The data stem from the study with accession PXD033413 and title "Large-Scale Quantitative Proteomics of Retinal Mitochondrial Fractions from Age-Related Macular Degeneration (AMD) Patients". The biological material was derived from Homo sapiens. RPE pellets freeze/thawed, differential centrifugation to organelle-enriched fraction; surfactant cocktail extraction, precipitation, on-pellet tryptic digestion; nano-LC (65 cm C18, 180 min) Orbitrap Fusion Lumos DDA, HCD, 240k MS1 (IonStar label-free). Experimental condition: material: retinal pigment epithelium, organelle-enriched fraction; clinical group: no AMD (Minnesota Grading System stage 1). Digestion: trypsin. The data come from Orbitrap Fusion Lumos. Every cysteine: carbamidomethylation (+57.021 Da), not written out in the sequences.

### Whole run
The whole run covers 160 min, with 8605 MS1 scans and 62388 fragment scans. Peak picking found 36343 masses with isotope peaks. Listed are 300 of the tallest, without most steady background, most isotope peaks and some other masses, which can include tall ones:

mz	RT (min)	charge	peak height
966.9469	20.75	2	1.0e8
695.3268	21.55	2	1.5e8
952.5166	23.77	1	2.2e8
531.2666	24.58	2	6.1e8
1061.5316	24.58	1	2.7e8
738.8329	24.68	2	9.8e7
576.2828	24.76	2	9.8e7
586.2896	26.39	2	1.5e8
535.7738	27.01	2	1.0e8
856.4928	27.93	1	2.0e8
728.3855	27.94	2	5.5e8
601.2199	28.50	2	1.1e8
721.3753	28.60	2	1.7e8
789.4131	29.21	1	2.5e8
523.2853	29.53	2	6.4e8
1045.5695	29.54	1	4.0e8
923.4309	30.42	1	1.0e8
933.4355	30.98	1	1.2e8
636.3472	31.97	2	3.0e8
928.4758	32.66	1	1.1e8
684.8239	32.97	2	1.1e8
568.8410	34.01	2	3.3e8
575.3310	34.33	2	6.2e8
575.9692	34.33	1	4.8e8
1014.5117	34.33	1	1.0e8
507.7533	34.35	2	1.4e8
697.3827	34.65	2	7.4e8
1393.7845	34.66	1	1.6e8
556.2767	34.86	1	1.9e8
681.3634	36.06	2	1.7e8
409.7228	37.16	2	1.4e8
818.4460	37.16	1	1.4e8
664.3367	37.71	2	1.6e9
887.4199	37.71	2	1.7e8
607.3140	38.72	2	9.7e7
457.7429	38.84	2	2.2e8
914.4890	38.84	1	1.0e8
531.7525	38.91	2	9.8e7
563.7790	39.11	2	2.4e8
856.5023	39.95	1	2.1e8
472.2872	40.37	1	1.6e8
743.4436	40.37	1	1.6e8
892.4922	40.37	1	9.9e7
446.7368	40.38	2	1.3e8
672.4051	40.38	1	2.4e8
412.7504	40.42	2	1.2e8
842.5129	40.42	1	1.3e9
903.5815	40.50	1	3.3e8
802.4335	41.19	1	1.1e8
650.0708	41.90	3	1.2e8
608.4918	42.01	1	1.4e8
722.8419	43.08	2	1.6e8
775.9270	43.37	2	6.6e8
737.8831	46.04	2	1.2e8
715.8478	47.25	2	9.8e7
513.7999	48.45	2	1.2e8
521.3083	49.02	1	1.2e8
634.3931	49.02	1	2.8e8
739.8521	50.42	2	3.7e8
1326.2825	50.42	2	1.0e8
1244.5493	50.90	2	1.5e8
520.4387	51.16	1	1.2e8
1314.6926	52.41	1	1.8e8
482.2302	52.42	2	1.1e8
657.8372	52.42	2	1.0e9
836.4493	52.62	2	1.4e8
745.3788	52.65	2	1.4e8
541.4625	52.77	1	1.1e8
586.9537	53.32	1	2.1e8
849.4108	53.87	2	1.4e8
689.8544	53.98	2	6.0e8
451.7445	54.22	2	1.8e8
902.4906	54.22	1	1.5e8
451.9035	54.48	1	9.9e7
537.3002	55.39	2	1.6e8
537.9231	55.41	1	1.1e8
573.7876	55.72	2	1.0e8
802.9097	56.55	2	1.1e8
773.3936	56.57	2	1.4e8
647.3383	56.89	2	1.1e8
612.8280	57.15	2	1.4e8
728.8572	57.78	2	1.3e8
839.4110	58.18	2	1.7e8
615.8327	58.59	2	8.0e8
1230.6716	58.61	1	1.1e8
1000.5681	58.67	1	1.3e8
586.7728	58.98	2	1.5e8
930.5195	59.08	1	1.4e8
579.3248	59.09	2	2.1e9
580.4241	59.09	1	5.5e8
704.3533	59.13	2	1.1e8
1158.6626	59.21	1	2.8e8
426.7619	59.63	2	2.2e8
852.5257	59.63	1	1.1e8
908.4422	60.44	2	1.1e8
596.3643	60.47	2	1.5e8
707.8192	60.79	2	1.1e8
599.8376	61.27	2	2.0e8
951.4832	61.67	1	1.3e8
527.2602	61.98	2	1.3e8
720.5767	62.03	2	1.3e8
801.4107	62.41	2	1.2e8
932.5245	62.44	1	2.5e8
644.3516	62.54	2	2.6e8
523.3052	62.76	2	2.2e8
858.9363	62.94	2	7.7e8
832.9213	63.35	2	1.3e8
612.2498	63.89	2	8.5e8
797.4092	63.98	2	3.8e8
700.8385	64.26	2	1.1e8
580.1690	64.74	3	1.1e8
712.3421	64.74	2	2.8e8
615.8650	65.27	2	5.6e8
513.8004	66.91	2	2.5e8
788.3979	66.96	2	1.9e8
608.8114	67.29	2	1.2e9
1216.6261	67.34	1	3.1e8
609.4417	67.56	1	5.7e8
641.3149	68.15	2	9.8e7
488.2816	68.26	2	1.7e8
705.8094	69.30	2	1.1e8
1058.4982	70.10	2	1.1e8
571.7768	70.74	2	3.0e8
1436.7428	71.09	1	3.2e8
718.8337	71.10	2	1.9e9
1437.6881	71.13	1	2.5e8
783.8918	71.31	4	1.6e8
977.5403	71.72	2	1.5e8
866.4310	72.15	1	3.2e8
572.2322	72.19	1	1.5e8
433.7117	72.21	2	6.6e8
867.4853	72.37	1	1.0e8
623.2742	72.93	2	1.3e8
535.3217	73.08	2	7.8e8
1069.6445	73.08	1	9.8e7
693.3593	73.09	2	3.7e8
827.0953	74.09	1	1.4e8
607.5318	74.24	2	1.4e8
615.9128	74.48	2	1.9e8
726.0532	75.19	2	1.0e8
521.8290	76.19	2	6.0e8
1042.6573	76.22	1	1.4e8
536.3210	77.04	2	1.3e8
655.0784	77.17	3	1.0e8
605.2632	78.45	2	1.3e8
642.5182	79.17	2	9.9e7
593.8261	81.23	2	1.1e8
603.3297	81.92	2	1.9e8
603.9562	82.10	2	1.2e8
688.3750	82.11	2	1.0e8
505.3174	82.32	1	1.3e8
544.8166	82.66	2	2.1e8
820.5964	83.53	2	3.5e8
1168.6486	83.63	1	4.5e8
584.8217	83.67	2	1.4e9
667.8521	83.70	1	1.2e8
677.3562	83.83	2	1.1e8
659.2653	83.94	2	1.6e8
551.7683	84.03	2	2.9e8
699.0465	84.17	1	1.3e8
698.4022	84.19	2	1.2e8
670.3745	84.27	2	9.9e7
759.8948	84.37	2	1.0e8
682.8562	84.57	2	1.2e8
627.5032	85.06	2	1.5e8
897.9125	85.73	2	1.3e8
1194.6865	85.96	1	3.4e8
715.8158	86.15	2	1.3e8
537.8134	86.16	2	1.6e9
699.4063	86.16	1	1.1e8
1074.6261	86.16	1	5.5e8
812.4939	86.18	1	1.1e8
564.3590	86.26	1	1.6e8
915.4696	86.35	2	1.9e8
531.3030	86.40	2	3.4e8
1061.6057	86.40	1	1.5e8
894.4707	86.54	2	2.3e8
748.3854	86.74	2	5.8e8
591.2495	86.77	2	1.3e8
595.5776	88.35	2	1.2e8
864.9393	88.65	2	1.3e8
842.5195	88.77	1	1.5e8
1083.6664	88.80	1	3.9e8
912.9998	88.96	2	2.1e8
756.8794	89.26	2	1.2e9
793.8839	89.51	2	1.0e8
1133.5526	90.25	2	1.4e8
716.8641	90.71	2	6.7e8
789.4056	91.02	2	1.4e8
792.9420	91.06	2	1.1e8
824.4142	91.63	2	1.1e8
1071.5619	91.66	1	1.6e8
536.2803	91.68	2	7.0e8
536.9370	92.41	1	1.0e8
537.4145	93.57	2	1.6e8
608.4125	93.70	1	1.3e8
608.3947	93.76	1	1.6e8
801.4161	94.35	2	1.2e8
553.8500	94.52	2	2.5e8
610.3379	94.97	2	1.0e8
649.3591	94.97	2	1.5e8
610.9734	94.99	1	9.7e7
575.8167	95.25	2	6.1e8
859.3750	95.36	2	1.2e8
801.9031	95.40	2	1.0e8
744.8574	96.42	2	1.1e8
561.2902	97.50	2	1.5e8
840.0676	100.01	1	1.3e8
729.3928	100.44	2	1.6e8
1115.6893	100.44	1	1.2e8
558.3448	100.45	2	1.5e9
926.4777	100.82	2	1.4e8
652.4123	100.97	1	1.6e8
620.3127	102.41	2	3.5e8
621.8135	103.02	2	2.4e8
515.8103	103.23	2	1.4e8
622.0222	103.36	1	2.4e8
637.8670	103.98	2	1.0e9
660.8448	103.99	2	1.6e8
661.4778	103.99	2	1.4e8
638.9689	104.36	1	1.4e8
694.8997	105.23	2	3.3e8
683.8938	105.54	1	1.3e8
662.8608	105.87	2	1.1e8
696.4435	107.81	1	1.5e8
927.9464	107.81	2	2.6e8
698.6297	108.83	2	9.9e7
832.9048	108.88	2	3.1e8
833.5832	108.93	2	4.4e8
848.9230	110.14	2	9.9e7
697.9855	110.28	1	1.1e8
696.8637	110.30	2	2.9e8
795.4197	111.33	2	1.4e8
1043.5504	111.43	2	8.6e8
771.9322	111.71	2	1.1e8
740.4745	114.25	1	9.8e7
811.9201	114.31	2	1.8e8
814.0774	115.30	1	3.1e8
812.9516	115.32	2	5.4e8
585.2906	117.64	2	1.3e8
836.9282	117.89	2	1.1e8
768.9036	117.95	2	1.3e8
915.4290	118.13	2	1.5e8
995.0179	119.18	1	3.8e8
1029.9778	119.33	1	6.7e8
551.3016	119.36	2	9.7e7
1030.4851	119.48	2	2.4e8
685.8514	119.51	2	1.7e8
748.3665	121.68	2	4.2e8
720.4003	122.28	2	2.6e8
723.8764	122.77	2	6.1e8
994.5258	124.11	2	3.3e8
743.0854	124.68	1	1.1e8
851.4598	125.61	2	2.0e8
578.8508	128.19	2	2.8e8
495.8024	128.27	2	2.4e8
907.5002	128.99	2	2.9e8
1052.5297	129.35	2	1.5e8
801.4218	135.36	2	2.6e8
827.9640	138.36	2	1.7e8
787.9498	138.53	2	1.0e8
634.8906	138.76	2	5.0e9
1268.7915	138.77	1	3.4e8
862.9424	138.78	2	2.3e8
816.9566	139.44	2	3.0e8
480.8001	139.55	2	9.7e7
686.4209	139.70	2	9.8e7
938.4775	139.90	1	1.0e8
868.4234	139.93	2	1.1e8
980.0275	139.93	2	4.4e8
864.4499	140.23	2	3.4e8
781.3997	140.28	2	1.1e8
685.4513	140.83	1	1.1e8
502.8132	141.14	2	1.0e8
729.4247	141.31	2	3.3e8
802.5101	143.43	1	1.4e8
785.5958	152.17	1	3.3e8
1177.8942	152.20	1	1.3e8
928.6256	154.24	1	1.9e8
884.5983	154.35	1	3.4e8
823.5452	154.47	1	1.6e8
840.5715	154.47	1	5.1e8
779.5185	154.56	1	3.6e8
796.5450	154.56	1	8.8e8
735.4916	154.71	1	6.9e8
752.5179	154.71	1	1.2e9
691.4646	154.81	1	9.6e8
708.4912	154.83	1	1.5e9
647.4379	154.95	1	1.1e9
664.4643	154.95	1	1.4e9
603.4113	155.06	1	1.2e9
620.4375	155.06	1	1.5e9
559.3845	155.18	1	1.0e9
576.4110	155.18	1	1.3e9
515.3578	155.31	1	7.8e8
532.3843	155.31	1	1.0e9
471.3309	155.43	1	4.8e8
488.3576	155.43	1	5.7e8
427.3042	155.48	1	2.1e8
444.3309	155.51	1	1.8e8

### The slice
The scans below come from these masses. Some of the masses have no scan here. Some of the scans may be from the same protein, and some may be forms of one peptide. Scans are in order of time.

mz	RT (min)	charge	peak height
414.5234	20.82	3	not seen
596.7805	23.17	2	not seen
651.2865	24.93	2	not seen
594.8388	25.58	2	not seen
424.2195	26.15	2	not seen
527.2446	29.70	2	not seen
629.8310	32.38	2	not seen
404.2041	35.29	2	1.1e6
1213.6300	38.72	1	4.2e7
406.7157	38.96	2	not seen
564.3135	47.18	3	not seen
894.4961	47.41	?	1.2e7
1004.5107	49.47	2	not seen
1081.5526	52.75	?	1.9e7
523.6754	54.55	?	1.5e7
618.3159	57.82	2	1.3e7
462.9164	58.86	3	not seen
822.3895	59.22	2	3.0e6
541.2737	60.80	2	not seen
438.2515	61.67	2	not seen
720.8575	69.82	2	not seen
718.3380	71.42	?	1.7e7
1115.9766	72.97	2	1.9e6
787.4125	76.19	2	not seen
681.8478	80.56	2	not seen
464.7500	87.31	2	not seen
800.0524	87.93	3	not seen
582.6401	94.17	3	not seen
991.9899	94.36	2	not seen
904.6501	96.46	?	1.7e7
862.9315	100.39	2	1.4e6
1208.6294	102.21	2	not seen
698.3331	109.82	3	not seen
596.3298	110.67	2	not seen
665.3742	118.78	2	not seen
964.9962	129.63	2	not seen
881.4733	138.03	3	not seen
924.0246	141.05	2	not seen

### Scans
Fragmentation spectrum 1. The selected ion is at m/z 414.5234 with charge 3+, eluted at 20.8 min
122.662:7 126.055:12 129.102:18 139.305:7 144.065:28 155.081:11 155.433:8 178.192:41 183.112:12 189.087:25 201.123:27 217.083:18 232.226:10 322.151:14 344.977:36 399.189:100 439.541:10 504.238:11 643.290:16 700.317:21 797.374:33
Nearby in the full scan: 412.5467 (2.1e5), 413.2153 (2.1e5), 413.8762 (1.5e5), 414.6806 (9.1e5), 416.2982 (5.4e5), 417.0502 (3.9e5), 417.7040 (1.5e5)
Proposed peptide: DTEVPGHCQAK (0.90)
What each peak is:
- y5, 643.290
- y5²⁺, 322.151
- y6, 700.317
- y7, 797.374
- y7²⁺, 399.189
- b2, 217.083
- y1-H2O, 129.102
- y2-NH3, 201.123
- y9-H2O²⁺, 504.238
- a2, 189.087
- int PG, 155.081

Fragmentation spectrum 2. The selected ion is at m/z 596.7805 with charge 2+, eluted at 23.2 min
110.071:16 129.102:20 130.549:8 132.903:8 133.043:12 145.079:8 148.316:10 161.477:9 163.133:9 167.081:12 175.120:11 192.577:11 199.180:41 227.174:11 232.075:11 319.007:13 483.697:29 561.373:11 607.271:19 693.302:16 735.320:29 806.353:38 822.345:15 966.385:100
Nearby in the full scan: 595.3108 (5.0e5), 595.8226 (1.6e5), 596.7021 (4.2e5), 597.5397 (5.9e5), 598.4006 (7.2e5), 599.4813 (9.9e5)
Proposed peptide: IICAQQCSGR (0.99)
What each peak is:
- y1, 175.120
- y5, 607.271
- y6, 735.320
- y7, 806.353
- y8, 966.385
- y8²⁺, 483.697
- b2, 227.174
- a2, 199.180
- int CA, 232.075
- immonium C(cam), 133.043

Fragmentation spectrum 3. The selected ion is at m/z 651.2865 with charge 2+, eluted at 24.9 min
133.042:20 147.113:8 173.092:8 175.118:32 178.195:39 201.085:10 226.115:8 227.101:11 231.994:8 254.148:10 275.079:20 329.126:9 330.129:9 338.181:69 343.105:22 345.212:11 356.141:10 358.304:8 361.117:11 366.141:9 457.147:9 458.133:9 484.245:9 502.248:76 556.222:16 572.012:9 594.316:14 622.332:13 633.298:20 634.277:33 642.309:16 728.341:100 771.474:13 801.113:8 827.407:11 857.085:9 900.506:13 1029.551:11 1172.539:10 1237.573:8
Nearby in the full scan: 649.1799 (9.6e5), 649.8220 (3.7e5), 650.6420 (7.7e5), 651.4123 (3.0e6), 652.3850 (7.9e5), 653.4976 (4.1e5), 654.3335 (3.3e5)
Proposed peptide: EACNVPEPEEK (0.99)
What each peak is:
- y1, 147.113
- y4, 502.248
- y6, 728.341
- y7, 827.407
- y10, 1172.539
- b2, 201.085
- b3, 361.117
- y4-H2O, 484.245
- b3-H2O, 343.105
- b4-H2O, 457.147
- b4-NH3, 458.133
- b5-H2O, 556.222
- a2, 173.092
- int PE, 227.101
- int CN, 275.079
- int EPE, 356.141
- immonium C(cam), 133.042

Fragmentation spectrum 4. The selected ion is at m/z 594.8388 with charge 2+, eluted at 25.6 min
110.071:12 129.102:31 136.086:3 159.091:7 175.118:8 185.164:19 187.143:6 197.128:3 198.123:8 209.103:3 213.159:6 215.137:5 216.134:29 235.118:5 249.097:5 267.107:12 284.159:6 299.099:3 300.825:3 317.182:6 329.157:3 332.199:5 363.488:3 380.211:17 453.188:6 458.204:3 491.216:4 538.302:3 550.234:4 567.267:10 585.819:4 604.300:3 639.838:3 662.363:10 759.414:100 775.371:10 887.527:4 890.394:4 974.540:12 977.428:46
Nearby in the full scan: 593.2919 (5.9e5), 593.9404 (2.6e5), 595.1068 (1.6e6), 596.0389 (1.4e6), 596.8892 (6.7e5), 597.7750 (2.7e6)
Proposed peptide: ITSKPPVQYR (0.99)
What each peak is:
- y1, 175.118
- y5, 662.363
- y6, 759.414
- y6²⁺, 380.211
- y8, 974.540
- y9²⁺, 538.302
- b2, 215.137
- b2-H2O, 197.128
- b3-H2O, 284.159
- a2, 187.143
- int TSK, 317.182

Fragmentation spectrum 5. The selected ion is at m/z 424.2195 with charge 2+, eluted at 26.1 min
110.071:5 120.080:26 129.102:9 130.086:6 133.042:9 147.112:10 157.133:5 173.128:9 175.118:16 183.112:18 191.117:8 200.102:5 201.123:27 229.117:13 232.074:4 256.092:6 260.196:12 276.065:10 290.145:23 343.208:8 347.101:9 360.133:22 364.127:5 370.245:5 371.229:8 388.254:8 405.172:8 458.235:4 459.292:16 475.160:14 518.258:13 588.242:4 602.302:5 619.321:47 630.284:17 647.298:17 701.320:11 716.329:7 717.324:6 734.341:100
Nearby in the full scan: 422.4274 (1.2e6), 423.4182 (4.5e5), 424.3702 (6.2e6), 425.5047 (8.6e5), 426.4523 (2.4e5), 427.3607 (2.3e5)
Proposed peptide: LDCAQLK (0.99)
What each peak is:
- y1, 147.112
- y2, 260.196
- y3, 388.254
- y4, 459.292
- y5, 619.321
- y6, 734.341
- b2, 229.117
- b5, 588.242
- b6, 701.320
- y1-H2O, 129.102
- y1-NH3, 130.086
- y3-H2O, 370.245
- y3-NH3, 371.229
- y6-H2O, 716.329
- y6-NH3, 717.324
- a2, 201.123
- int AQ, 200.102
- int CA, 232.074
- int DC, 276.065
- int DCA, 347.101
- int CAQ, 360.133
- int DCAQ, 475.160
- immonium C(cam), 133.042

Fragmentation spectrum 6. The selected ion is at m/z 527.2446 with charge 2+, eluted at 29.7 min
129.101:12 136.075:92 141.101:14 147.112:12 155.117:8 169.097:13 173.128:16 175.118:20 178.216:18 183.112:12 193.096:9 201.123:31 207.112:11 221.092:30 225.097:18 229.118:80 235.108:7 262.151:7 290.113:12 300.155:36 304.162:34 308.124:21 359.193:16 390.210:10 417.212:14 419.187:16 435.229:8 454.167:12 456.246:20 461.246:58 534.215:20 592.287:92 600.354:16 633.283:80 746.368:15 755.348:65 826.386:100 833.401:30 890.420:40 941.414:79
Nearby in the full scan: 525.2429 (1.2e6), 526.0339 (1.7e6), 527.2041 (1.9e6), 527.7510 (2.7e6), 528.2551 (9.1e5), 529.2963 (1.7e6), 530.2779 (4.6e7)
Proposed peptide: YGSIVDDER (0.99)
What each peak is:
- y1, 175.118
- y2, 304.162
- y3, 419.187
- y4, 534.215
- y5, 633.283
- y6, 746.368
- y7, 833.401
- y8, 890.420
- b2, 221.092
- b3, 308.124
- b3-H2O, 290.113
- a2, 193.096
- immonium Y, 136.075
Looks chimeric with: IDAYMAQSR (2+, m/z 527.75): b2 229.118, y2 262.151, b3 300.155, y3 390.210, y4 461.246, y5 592.287, y6 755.348, y7 826.386, y8 941.414

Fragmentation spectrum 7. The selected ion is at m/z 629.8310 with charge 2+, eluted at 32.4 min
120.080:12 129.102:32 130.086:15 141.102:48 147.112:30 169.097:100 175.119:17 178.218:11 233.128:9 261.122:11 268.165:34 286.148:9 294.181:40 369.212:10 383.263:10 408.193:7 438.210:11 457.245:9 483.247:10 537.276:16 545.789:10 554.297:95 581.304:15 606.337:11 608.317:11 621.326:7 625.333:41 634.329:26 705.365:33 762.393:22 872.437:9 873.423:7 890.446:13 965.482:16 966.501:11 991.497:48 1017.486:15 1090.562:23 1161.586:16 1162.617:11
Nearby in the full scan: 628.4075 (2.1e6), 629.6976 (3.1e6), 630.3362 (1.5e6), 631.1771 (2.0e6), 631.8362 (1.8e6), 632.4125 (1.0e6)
Proposed peptide: PAVTQHAPYFK (0.99)
What each peak is:
- y1, 147.112
- y2, 294.181
- y3, 457.245
- y4, 554.297
- y5, 625.333
- y6, 762.393
- y7, 890.446
- y8, 991.497
- y9, 1090.562
- y9²⁺, 545.789
- y10²⁺, 581.304
- b2, 169.097
- b3, 268.165
- b4, 369.212
- b6, 634.329
- b7, 705.365
- b9, 965.482
- b9²⁺, 483.247
- y1-H2O, 129.102
- y1-NH3, 130.086
- y7-NH3, 873.423
- a2, 141.102
- a6, 606.337
- int PY-CO, 233.128
- int PY, 261.122
- int PYF, 408.193
- int TQHA, 438.210
- immonium F, 120.080

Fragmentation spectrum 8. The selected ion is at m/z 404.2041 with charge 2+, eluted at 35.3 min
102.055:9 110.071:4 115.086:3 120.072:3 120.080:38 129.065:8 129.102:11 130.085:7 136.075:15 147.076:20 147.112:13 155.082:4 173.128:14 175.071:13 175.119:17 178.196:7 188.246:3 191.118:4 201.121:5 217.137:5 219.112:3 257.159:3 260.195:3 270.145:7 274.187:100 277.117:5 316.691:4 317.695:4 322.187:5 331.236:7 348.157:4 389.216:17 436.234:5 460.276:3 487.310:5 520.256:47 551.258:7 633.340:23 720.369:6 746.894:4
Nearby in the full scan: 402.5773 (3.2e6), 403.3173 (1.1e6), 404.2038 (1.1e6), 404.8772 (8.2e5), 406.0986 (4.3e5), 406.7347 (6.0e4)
Proposed peptide: SSIMDVR (0.99)
What each peak is:
- y1, 175.119
- y2, 274.187
- y3, 389.216
- y4, 520.256
- y5, 633.340
- y6, 720.369
- b2, 175.071
- y2-NH3, 257.159
- b3-H2O, 270.145
- a2, 147.076
- int SI-CO, 173.128
- int SI, 201.121

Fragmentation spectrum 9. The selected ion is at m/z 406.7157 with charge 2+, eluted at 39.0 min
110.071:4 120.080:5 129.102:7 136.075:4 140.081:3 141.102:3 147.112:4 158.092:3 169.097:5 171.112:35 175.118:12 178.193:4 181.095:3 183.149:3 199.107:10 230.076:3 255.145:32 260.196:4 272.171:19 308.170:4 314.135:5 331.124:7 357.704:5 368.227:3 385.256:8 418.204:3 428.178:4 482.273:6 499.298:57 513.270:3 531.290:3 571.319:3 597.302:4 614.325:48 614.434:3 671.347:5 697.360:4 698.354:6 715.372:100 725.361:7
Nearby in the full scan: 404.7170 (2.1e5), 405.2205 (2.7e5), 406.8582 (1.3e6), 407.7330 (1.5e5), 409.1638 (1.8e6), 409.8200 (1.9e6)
Proposed peptide: PTDNLPR (0.99)
What each peak is:
- y1, 175.118
- y2, 272.171
- y3, 385.256
- y4, 499.298
- y5, 614.325
- y6, 715.372
- b2, 199.107
- b3, 314.135
- b4, 428.178
- y1-NH3, 158.092
- y2-NH3, 255.145
- y3-NH3, 368.227
- y4-NH3, 482.273
- y5-NH3, 597.302
- y6-H2O, 697.360
- b2-H2O, 181.095
- a2, 171.112
- int DN, 230.076
- int TDN, 331.124

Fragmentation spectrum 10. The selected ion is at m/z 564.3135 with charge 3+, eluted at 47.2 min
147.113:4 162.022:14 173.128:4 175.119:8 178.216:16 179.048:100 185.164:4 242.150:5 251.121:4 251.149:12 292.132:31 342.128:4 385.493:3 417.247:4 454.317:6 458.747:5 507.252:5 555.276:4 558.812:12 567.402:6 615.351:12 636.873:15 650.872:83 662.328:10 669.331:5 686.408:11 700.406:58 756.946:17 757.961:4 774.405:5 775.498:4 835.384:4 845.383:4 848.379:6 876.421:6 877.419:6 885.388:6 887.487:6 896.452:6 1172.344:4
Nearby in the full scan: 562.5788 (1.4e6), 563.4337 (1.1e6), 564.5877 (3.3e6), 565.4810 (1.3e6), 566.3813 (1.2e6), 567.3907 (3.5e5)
Proposed peptide: RKPKPPAPEDLAVIC (0.90)
What each peak is:
- y1, 179.048
- y2, 292.132
- b7, 775.498
- b10²⁺, 558.812
- b11²⁺, 615.351
- b12²⁺, 650.872
- b13²⁺, 700.406
- b14²⁺, 756.946
- int PED, 342.128

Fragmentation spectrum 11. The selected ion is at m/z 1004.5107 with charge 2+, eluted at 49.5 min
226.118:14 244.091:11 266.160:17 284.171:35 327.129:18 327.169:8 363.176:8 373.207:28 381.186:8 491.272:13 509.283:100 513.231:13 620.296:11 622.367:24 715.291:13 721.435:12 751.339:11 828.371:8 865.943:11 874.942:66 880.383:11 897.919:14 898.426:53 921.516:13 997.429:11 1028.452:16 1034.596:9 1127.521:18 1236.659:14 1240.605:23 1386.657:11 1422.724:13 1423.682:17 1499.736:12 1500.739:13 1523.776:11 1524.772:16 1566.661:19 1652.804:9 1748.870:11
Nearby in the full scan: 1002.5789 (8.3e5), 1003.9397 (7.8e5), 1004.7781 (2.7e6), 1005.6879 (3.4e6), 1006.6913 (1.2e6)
Proposed peptide: MKPGATGESDLAEVLPQHK (0.99)
What each peak is:
- y2, 284.171
- y4, 509.283
- y5, 622.367
- y6, 721.435
- y8, 921.516
- y9, 1034.596
- y11, 1236.659
- y13, 1422.724
- y14, 1523.776
- y17, 1748.870
- y17²⁺, 874.942
- b14, 1386.657
- b15, 1499.736
- y2-H2O, 266.160
- y4-H2O, 491.272
- y17-H2O²⁺, 865.943
- int PQ, 226.118
- int PGAT, 327.169
- int PQH, 363.176
- int PGATGE, 513.231
- b15 M+1, 1500.739
- y14 M+1, 1524.772

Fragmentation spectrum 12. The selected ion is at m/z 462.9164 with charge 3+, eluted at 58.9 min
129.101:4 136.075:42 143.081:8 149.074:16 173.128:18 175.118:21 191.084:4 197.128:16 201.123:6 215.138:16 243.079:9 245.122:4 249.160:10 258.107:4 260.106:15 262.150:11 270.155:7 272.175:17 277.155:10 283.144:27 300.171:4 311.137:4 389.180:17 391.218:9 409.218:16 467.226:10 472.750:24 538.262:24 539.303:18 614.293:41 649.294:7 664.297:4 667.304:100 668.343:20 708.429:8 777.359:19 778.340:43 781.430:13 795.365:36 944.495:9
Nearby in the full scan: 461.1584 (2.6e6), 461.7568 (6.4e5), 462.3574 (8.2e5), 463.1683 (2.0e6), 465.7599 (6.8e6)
Proposed peptide: ELSLYLEHQVR (0.99)
What each peak is:
- y1, 175.118
- y4, 539.303
- y4²⁺, 270.155
- y5, 668.343
- y6, 781.430
- y6²⁺, 391.218
- y7, 944.495
- y7²⁺, 472.750
- a2, 215.138
- immonium Y, 136.075

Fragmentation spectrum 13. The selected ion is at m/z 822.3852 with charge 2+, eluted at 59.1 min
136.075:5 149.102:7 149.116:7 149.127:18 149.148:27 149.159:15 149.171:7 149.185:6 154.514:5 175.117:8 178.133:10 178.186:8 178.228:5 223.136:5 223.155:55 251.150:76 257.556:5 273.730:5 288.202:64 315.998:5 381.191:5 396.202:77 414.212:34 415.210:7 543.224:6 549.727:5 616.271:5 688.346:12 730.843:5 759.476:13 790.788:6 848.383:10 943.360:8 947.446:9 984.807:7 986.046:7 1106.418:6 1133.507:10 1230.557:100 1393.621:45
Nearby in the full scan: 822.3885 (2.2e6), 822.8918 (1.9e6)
Proposed peptide: LHYQTYREM[+15.9949]CVK (0.60); alternatively anything else (0.40)
What each peak is:
- y9, 1230.557
- y10, 1393.621
- b2, 251.150
- b3, 414.212
- b3-H2O, 396.202
- a2, 223.155
- immonium Y, 136.075

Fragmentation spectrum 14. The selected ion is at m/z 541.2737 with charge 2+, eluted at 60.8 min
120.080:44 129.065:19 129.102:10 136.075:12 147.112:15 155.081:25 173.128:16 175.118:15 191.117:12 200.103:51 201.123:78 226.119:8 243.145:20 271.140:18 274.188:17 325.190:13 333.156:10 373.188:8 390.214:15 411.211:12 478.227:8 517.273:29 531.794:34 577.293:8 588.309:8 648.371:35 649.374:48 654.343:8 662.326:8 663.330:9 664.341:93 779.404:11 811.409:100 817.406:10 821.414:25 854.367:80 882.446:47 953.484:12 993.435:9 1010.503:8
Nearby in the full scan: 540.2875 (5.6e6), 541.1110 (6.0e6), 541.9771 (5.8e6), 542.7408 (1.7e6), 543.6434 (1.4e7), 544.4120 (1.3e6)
Proposed peptide: AGAAFFNEVR (0.99)
What each peak is:
- y1, 175.118
- y2, 274.188
- y4, 517.273
- y5, 664.341
- y6, 811.409
- y7, 882.446
- y8, 953.484
- y9, 1010.503
- b2, 129.065
- b3, 200.103
- b4, 271.140
- a4, 243.145
- immonium F, 120.080

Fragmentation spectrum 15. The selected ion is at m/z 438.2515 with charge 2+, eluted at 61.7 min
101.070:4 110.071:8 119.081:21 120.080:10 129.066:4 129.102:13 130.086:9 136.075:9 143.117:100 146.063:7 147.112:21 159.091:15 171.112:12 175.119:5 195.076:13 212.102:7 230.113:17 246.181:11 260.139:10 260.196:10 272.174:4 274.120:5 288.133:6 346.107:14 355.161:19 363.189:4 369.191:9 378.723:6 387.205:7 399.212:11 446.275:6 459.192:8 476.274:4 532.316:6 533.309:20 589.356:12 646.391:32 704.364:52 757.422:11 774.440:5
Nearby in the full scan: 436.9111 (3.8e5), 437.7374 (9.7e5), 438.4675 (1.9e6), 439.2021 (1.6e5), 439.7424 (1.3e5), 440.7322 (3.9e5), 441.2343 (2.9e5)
Proposed peptide: TQLSWLK (0.99)
What each peak is:
- y1, 147.112
- y2, 260.196
- y3, 446.275
- y4, 533.309
- y5, 646.391
- b2, 230.113
- y1-H2O, 129.102
- y1-NH3, 130.086
- y6-NH3, 757.422
- y6-H2O²⁺, 378.723
- b2-H2O, 212.102
- int LSW-H2O, 369.191
- int LSW, 387.205
- immonium Q, 101.070
- immonium W, 159.091

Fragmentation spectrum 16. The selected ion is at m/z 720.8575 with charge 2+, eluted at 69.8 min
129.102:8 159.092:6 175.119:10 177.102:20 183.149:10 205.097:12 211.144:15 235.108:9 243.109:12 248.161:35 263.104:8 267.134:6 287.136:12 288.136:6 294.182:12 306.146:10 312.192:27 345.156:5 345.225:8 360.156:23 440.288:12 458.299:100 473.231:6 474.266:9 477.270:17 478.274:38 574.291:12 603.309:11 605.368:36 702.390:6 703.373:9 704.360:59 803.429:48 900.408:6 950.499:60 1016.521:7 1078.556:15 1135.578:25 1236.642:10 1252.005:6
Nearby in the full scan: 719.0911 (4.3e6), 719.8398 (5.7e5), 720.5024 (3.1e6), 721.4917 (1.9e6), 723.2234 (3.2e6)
Proposed peptide: GFTGQFVTEEVAR (0.99)
What each peak is:
- y1, 175.119
- y3, 345.225
- y4, 474.266
- y5, 603.309
- y6, 704.360
- y7, 803.429
- y8, 950.499
- y9, 1078.556
- y10, 1135.578
- b2, 205.097
- b3, 306.146
- b3-H2O, 288.136
- b4-H2O, 345.156
- a2, 177.102
- int TGQ, 287.136

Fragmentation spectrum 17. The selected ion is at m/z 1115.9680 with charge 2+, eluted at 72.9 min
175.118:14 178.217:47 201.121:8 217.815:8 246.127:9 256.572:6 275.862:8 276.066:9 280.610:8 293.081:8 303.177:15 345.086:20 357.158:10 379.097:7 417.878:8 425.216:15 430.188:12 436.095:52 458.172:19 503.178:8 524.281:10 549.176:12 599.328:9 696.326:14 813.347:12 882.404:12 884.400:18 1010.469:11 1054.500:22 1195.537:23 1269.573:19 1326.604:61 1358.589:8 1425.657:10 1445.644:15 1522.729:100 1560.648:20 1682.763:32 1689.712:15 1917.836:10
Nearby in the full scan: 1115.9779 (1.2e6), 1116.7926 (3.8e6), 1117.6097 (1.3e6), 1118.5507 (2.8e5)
Proposed peptide: CDCICPVGSQGLACEVSYR (0.99)
What each peak is:
- y1, 175.118
- y3, 425.216
- y4, 524.281
- y6, 813.347
- y7, 884.400
- y9, 1054.500
- y11, 1269.573
- y12, 1326.604
- y13, 1425.657
- y14, 1522.729
- y15, 1682.763
- b2, 276.066
- b3, 436.095
- b4, 549.176
- int CPV, 357.158
Looks chimeric with: TVNDLEDSYGQQWTYEQR (2+, m/z 1116.49): b2 201.121, y2 303.177, y5 696.326, y6 882.404, y7 1010.469, y11 1445.644, y13 1689.712

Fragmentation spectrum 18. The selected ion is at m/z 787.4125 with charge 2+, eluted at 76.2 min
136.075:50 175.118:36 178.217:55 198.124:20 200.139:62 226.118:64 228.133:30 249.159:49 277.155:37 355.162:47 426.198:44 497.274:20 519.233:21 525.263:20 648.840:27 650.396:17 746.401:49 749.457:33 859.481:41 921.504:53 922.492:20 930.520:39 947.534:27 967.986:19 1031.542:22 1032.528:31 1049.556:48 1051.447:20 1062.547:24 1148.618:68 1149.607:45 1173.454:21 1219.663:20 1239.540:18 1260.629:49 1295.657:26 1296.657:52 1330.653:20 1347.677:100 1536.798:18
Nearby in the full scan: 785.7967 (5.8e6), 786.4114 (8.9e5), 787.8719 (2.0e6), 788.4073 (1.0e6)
Proposed peptide: PQEAVQGDVGSFVLK (0.99)
What each peak is:
- y6, 650.396
- y7, 749.457
- y9, 921.504
- y10, 1049.556
- y11, 1148.618
- y12, 1219.663
- b2, 226.118
- b3, 355.162
- b4, 426.198
- b5, 525.263
- y10-H2O, 1031.542
- y10-NH3, 1032.528
- a2, 198.124
- a5, 497.274

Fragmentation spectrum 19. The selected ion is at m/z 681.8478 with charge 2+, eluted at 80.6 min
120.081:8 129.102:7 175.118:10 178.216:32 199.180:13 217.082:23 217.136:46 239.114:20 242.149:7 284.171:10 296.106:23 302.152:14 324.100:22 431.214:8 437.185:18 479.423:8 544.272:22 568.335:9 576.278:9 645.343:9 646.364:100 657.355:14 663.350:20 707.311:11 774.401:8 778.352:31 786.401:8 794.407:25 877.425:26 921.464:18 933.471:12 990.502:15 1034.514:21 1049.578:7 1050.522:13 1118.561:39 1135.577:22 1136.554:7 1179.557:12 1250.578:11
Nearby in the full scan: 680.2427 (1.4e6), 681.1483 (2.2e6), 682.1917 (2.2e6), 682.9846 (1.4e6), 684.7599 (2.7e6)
Proposed peptide: MLGALVAMYEHK (0.99)
What each peak is:
- y2, 284.171
- y4, 576.278
- y5, 707.311
- y6, 778.352
- y7, 877.425
- y8, 990.502
- y10, 1118.561
- b3, 302.152
- y1-H2O, 129.102
- a2, 217.136
- int LGA, 242.149

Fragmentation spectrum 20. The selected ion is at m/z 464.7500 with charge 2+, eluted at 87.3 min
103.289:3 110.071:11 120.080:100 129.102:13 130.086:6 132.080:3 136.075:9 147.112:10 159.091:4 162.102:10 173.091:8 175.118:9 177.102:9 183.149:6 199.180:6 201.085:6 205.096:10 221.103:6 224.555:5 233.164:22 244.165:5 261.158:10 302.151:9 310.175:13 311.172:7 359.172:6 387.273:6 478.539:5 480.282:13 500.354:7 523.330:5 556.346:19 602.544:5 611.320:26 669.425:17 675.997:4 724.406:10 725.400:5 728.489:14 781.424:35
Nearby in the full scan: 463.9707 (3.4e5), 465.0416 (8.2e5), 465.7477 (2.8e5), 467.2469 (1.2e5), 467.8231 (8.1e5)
Proposed peptide: FGIMGLYK (0.99)
What each peak is:
- y1, 147.112
- y2, 310.175
- y4, 480.282
- y5, 611.320
- y6, 724.406
- y7, 781.424
- b2, 205.096
- y1-H2O, 129.102
- y1-NH3, 130.086
- a2, 177.102
- int GIM, 302.151
- int GIMG, 359.172
- immonium F, 120.080
- immonium Y, 136.075

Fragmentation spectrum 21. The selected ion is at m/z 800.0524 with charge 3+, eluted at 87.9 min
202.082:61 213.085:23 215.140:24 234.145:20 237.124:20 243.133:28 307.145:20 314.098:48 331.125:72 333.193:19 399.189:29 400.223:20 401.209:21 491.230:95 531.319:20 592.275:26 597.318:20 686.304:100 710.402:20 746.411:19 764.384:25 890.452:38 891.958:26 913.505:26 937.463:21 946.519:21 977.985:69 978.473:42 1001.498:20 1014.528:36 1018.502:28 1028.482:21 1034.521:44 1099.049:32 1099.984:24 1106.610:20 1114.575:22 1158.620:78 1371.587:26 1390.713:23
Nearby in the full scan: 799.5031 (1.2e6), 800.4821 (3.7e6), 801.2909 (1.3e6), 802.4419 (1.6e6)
Proposed peptide: SNELGDVGVHCVLQGLQTPSCK (0.90)
What each peak is:
- y2, 307.145
- y4, 491.230
- y5, 592.275
- y8, 890.452
- y9, 1018.502
- y13²⁺, 764.384
- y16²⁺, 891.958
- y18²⁺, 977.985
- y19²⁺, 1034.521
- y20²⁺, 1099.049
- b2, 202.082
- b3, 331.125
- y10-NH3, 1114.575
- b3-NH3, 314.098
- int EL-CO, 215.140
- int EL, 243.133
Looks chimeric with: LASQGNPPLKEWQSLAGSPSSKL (3+, m/z 799.09): b4 400.223, y5 531.319, y8 746.411, y10 946.519

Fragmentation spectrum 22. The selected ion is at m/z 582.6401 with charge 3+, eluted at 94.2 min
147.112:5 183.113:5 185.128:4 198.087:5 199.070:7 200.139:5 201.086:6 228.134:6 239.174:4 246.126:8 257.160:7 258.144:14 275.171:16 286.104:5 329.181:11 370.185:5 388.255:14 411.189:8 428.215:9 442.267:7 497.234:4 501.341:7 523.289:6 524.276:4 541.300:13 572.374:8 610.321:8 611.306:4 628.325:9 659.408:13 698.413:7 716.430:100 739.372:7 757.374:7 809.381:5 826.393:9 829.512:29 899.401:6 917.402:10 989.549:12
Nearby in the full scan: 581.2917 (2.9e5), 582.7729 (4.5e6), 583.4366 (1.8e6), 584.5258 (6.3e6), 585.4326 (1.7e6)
Proposed peptide: QVAELSECIGSALIQK (0.99)
What each peak is:
- y1, 147.112
- y2, 275.171
- y3, 388.255
- y4, 501.341
- y5, 572.374
- y6, 659.408
- y7, 716.430
- y8, 829.512
- y9, 989.549
- b2, 228.134
- b4, 428.215
- b5, 541.300
- b6, 628.325
- b7, 757.374
- b8, 917.402
- y2-H2O, 257.160
- y2-NH3, 258.144
- y7-H2O, 698.413
- b4-NH3, 411.189
- b5-H2O, 523.289
- b5-NH3, 524.276
- b6-H2O, 610.321
- b6-NH3, 611.306
- b7-H2O, 739.372
- b8-H2O, 899.401
- a2, 200.139
- int AL, 185.128
- int AE, 201.086
- int IGSA, 329.181

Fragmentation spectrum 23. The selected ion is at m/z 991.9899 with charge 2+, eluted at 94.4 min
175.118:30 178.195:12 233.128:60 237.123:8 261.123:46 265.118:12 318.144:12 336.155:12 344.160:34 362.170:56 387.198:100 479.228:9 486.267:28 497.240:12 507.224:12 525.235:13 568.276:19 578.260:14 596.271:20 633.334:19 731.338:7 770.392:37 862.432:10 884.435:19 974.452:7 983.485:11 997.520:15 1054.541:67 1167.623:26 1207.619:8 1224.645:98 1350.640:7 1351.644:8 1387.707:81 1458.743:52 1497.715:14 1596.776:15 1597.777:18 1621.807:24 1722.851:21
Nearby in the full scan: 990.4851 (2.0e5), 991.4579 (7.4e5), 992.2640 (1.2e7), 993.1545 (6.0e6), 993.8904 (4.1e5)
Proposed peptide: none found

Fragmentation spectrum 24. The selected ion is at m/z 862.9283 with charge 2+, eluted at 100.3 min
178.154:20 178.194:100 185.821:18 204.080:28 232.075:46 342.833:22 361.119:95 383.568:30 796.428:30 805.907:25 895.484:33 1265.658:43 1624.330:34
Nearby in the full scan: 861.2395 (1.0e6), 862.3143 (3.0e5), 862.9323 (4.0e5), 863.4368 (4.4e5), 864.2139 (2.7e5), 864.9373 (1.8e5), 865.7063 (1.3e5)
Proposed peptide: CAEVQEIVSVYASAAK (0.90)
What each peak is:
- y8, 796.428
- y9, 895.484
- y12, 1265.658
- b2, 232.075
- b3, 361.119
- a2, 204.080

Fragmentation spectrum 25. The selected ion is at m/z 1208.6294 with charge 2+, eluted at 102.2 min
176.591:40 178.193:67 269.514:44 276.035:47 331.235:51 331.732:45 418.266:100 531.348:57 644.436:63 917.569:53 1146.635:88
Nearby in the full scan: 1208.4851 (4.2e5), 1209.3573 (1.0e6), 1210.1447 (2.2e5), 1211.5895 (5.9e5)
Proposed peptide: LVAQEGESSQQLNDSSVIISALK (0.90)
What each peak is:
- y3, 331.235
- y4, 418.266
- y5, 531.348
- y6, 644.436
- y9, 917.569
- y11, 1146.635

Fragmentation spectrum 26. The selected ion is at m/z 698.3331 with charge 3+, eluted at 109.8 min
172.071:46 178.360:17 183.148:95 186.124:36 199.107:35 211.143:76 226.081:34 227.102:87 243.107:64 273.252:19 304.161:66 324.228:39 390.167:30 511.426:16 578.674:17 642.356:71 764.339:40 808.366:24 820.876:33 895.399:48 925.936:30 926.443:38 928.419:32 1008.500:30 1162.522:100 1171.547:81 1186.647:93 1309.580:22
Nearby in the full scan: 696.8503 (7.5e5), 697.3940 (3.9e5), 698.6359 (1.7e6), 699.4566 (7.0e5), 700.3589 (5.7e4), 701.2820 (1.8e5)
Proposed peptide: NGAPIIMSFPHFYQADER (0.90)
What each peak is:
- y2, 304.161
- y7, 928.419
- y9, 1162.522
- y10, 1309.580
- y12²⁺, 764.339
- y13²⁺, 820.876
- y15²⁺, 925.936
- b2, 172.071
- b3, 243.107
- b3-NH3, 226.081
- int PII, 324.228
- y15²⁺ M+1, 926.443

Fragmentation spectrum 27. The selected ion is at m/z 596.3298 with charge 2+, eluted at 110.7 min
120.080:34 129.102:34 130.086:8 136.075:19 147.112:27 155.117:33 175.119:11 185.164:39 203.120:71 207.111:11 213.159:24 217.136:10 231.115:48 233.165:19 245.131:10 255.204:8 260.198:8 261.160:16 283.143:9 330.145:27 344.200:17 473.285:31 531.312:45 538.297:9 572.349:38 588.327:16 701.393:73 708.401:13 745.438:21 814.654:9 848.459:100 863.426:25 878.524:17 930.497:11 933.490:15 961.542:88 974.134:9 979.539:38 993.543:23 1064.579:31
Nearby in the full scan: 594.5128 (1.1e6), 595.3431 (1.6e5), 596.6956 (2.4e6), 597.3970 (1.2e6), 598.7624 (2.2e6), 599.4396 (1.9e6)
Proposed peptide: VMLFEVANLR (0.99)
What each peak is:
- y1, 175.119
- y4, 473.285
- y5, 572.349
- y6, 701.393
- y7, 848.459
- y8, 961.542
- b2, 231.115
- b3, 344.200
- a2, 203.120
- int ML-CO, 217.136
- int LF-CO, 233.165
- int ML, 245.131
- int LF, 261.160
- immonium F, 120.080

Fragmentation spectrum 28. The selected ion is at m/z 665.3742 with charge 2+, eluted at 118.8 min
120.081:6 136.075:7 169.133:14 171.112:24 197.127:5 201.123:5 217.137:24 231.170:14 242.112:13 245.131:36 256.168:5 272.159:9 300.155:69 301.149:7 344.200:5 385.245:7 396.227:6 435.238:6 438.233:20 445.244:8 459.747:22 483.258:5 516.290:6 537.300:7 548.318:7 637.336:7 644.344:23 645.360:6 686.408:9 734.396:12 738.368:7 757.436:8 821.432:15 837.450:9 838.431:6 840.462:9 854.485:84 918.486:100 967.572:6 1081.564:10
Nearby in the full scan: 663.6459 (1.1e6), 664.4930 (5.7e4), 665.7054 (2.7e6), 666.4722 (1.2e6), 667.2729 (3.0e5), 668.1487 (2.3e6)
Proposed peptide: LMVTGAAPVSATVL (0.99)
What each peak is:
- y2, 231.170
- y7, 686.408
- y8, 757.436
- b2, 245.131
- b3, 344.200
- b4, 445.244
- b7, 644.344
- b9, 840.462
- y4-H2O, 385.245
- b12-H2O, 1081.564
- a2, 217.137
- int ATV, 272.159
- int TGAA, 301.149

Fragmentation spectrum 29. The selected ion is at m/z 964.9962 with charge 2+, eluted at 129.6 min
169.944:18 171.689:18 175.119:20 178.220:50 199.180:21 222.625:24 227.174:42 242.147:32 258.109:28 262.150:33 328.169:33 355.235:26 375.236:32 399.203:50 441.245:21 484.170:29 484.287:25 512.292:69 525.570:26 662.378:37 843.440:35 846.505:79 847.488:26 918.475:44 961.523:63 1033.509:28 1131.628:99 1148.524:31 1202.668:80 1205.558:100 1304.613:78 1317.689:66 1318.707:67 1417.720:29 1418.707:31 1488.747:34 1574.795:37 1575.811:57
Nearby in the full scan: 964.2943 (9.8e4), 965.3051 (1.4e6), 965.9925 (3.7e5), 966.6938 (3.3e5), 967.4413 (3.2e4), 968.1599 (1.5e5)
Proposed peptide: IPVMALVGN[+0.9840]DAGWTQISR (0.98)
What each peak is:
- y1, 175.119
- y2, 262.150
- y3, 375.236
- y8, 918.475
- y9, 1033.509
- y10, 1148.524
- y11, 1205.558
- y12, 1304.613
- y13, 1417.720
- y14, 1488.747
- b4, 441.245
- b5, 512.292
- int PVM, 328.169
- int PVMA, 399.203

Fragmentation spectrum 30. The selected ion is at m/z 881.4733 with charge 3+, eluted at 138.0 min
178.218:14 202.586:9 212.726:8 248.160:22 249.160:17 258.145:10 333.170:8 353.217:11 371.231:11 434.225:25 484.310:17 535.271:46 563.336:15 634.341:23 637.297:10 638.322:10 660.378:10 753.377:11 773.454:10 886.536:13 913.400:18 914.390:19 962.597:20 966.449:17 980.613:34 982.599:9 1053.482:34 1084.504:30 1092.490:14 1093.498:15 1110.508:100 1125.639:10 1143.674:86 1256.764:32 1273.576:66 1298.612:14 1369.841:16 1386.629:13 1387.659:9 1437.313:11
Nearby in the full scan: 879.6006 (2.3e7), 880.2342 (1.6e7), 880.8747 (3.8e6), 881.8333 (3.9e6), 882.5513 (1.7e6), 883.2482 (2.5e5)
Proposed peptide: GLSLLKPLGTYILYGSSNMVTGETK (0.99)
What each peak is:
- y2, 248.160
- y4, 434.225
- y5, 535.271
- y6, 634.341
- y9, 966.449
- y10, 1053.482
- y11, 1110.508
- y12, 1273.576
- y12²⁺, 637.297
- b3, 258.145
- b4, 371.231
- b5, 484.310
- b10, 980.613
- b11, 1143.674
- b12, 1256.764
- b13, 1369.841
- y11-H2O, 1092.490
- b4-H2O, 353.217
- b10-H2O, 962.597
- b11-H2O²⁺, 563.336
- y11-H2O M+1, 1093.498

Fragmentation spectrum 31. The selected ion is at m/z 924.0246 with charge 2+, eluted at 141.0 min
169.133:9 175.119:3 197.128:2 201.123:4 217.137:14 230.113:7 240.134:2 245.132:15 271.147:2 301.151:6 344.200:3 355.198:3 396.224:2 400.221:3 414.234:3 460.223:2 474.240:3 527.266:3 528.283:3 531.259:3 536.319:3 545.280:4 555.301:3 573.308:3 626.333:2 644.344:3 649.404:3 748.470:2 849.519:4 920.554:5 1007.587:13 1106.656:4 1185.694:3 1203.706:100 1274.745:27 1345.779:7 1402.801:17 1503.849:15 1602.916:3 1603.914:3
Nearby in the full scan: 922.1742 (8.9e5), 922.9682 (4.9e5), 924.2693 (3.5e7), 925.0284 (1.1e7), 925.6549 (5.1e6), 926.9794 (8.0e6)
Against scan 28, the neutral mass is about 517.30 Da heavier. Recurring here: scan 28's b2, b3 and b7. Shifted by that mass: that scan's y2 to 748.470 (y6 here), y7 to 1203.706 (y11 here), y8 to 1274.745 (y12 here).
Proposed peptide: LMVTGAAPVSATVLTFLR (0.99)
What each peak is:
- y1, 175.119
- y4, 536.319
- y5, 649.404
- y6, 748.470
- y7, 849.519
- y8, 920.554
- y9, 1007.587
- y10, 1106.656
- y11, 1203.706
- y12, 1274.745
- y13, 1345.779
- y14, 1402.801
- y15, 1503.849
- y16, 1602.916
- b2, 245.132
- b3, 344.200
- b6, 573.308
- b7, 644.344
- y11-H2O, 1185.694
- b7-H2O, 626.333
- a2, 217.137
- int PV-CO, 169.133
- int PV, 197.128
- int VT, 201.123
- int TGA, 230.113
- int AAP, 240.134
- int TGAA, 301.151
- int APVS, 355.198
- y16 M+1, 1603.914

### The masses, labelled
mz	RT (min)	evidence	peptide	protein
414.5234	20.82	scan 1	DTEVPGHCQAK	ROM1
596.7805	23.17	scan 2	IICAQQCSGR	EGFR
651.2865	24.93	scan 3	EACNVPEPEEK	IQGAP2
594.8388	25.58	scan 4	ITSKPPVQYR	ABHD3
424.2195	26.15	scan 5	LDCAQLK	CNP
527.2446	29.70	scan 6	YGSIVDDER	IQGAP2
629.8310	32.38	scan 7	PAVTQHAPYFK	PRDX3
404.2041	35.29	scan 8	SSIMDVR	NCLN
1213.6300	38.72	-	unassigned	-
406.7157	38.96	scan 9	PTDNLPR	CNP
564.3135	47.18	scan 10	RKPKPPAPEDLAVIC	ACSL1
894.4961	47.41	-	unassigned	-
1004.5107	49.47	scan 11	MKPGATGESDLAEVLPQHK	ACAD11
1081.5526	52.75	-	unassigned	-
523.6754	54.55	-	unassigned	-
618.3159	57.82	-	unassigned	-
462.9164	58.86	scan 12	ELSLYLEHQVR	ABHD3
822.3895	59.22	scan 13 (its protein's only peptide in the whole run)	LHYQTYREM[+15.9949]CVK (uncertain)	ORC1, if the peptide is right (rests on one peptide)
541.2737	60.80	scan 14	AGAAFFNEVR	ABCB7
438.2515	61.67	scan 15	TQLSWLK	ACP5
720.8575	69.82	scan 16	GFTGQFVTEEVAR	SCCPDH
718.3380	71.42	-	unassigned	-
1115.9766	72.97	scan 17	CDCICPVGSQGLACEVSYR	C8B
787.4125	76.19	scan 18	PQEAVQGDVGSFVLK	ILVBL
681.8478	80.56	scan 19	MLGALVAMYEHK	GPI
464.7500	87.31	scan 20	FGIMGLYK	SLC25A17
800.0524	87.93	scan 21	SNELGDVGVHCVLQGLQTPSCK	RNH1
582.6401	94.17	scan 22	QVAELSECIGSALIQK	ACSL1
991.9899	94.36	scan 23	unassigned	-
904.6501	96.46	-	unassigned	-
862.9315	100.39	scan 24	CAEVQEIVSVYASAAK	SEL1L3
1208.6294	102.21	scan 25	LVAQEGESSQQLNDSSVIISALK	PTGES2
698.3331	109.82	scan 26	NGAPIIMSFPHFYQADER	SCARB2
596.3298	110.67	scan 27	VMLFEVANLR	VAT1L
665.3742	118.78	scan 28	LMVTGAAPVSATVL	ACSL1
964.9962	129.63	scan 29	IPVMALVGN[+0.9840]DAGWTQISR	ILVBL
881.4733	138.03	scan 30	GLSLLKPLGTYILYGSSNMVTGETK	VAT1L
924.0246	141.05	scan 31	LMVTGAAPVSATVLTFLR	ACSL1

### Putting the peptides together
- Scans 3 and 6: 2 peptides of Ras GTPase-activating-like protein IQGAP2 (IQGAP2, Q13576). These scans cover residues 14-22 and 1181-1191 of its 1575 residues.
- Scans 4 and 12: 2 peptides of Phospholipase ABHD3 (ABHD3, Q8WU67). These scans cover residues 14-24 and 99-108 of its 409 residues.
- Scans 5 and 9: 2 peptides of 2',3'-cyclic-nucleotide 3'-phosphodiesterase (CNP, P09543). These scans cover residues 156-162 and 319-325 of its 421 residues.
- Scans 10, 22, 28 and 31: 4 peptides of Long-chain-fatty-acid--CoA ligase 1 (ACSL1, P33121). These scans cover residues 125-140, 260-274 and 430-447 of its 698 residues.
- Scans 18 and 29: 2 peptides of 2-hydroxyacyl-CoA lyase 2 (ILVBL, A1L0T0). These scans cover residues 390-404 and 539-556 of its 632 residues.
- Scans 27 and 30: 2 peptides of Synaptic vesicle membrane protein VAT-1 homolog-like (VAT1L, Q9HCJ6). These scans cover residues 170-179 and 262-286 of its 419 residues.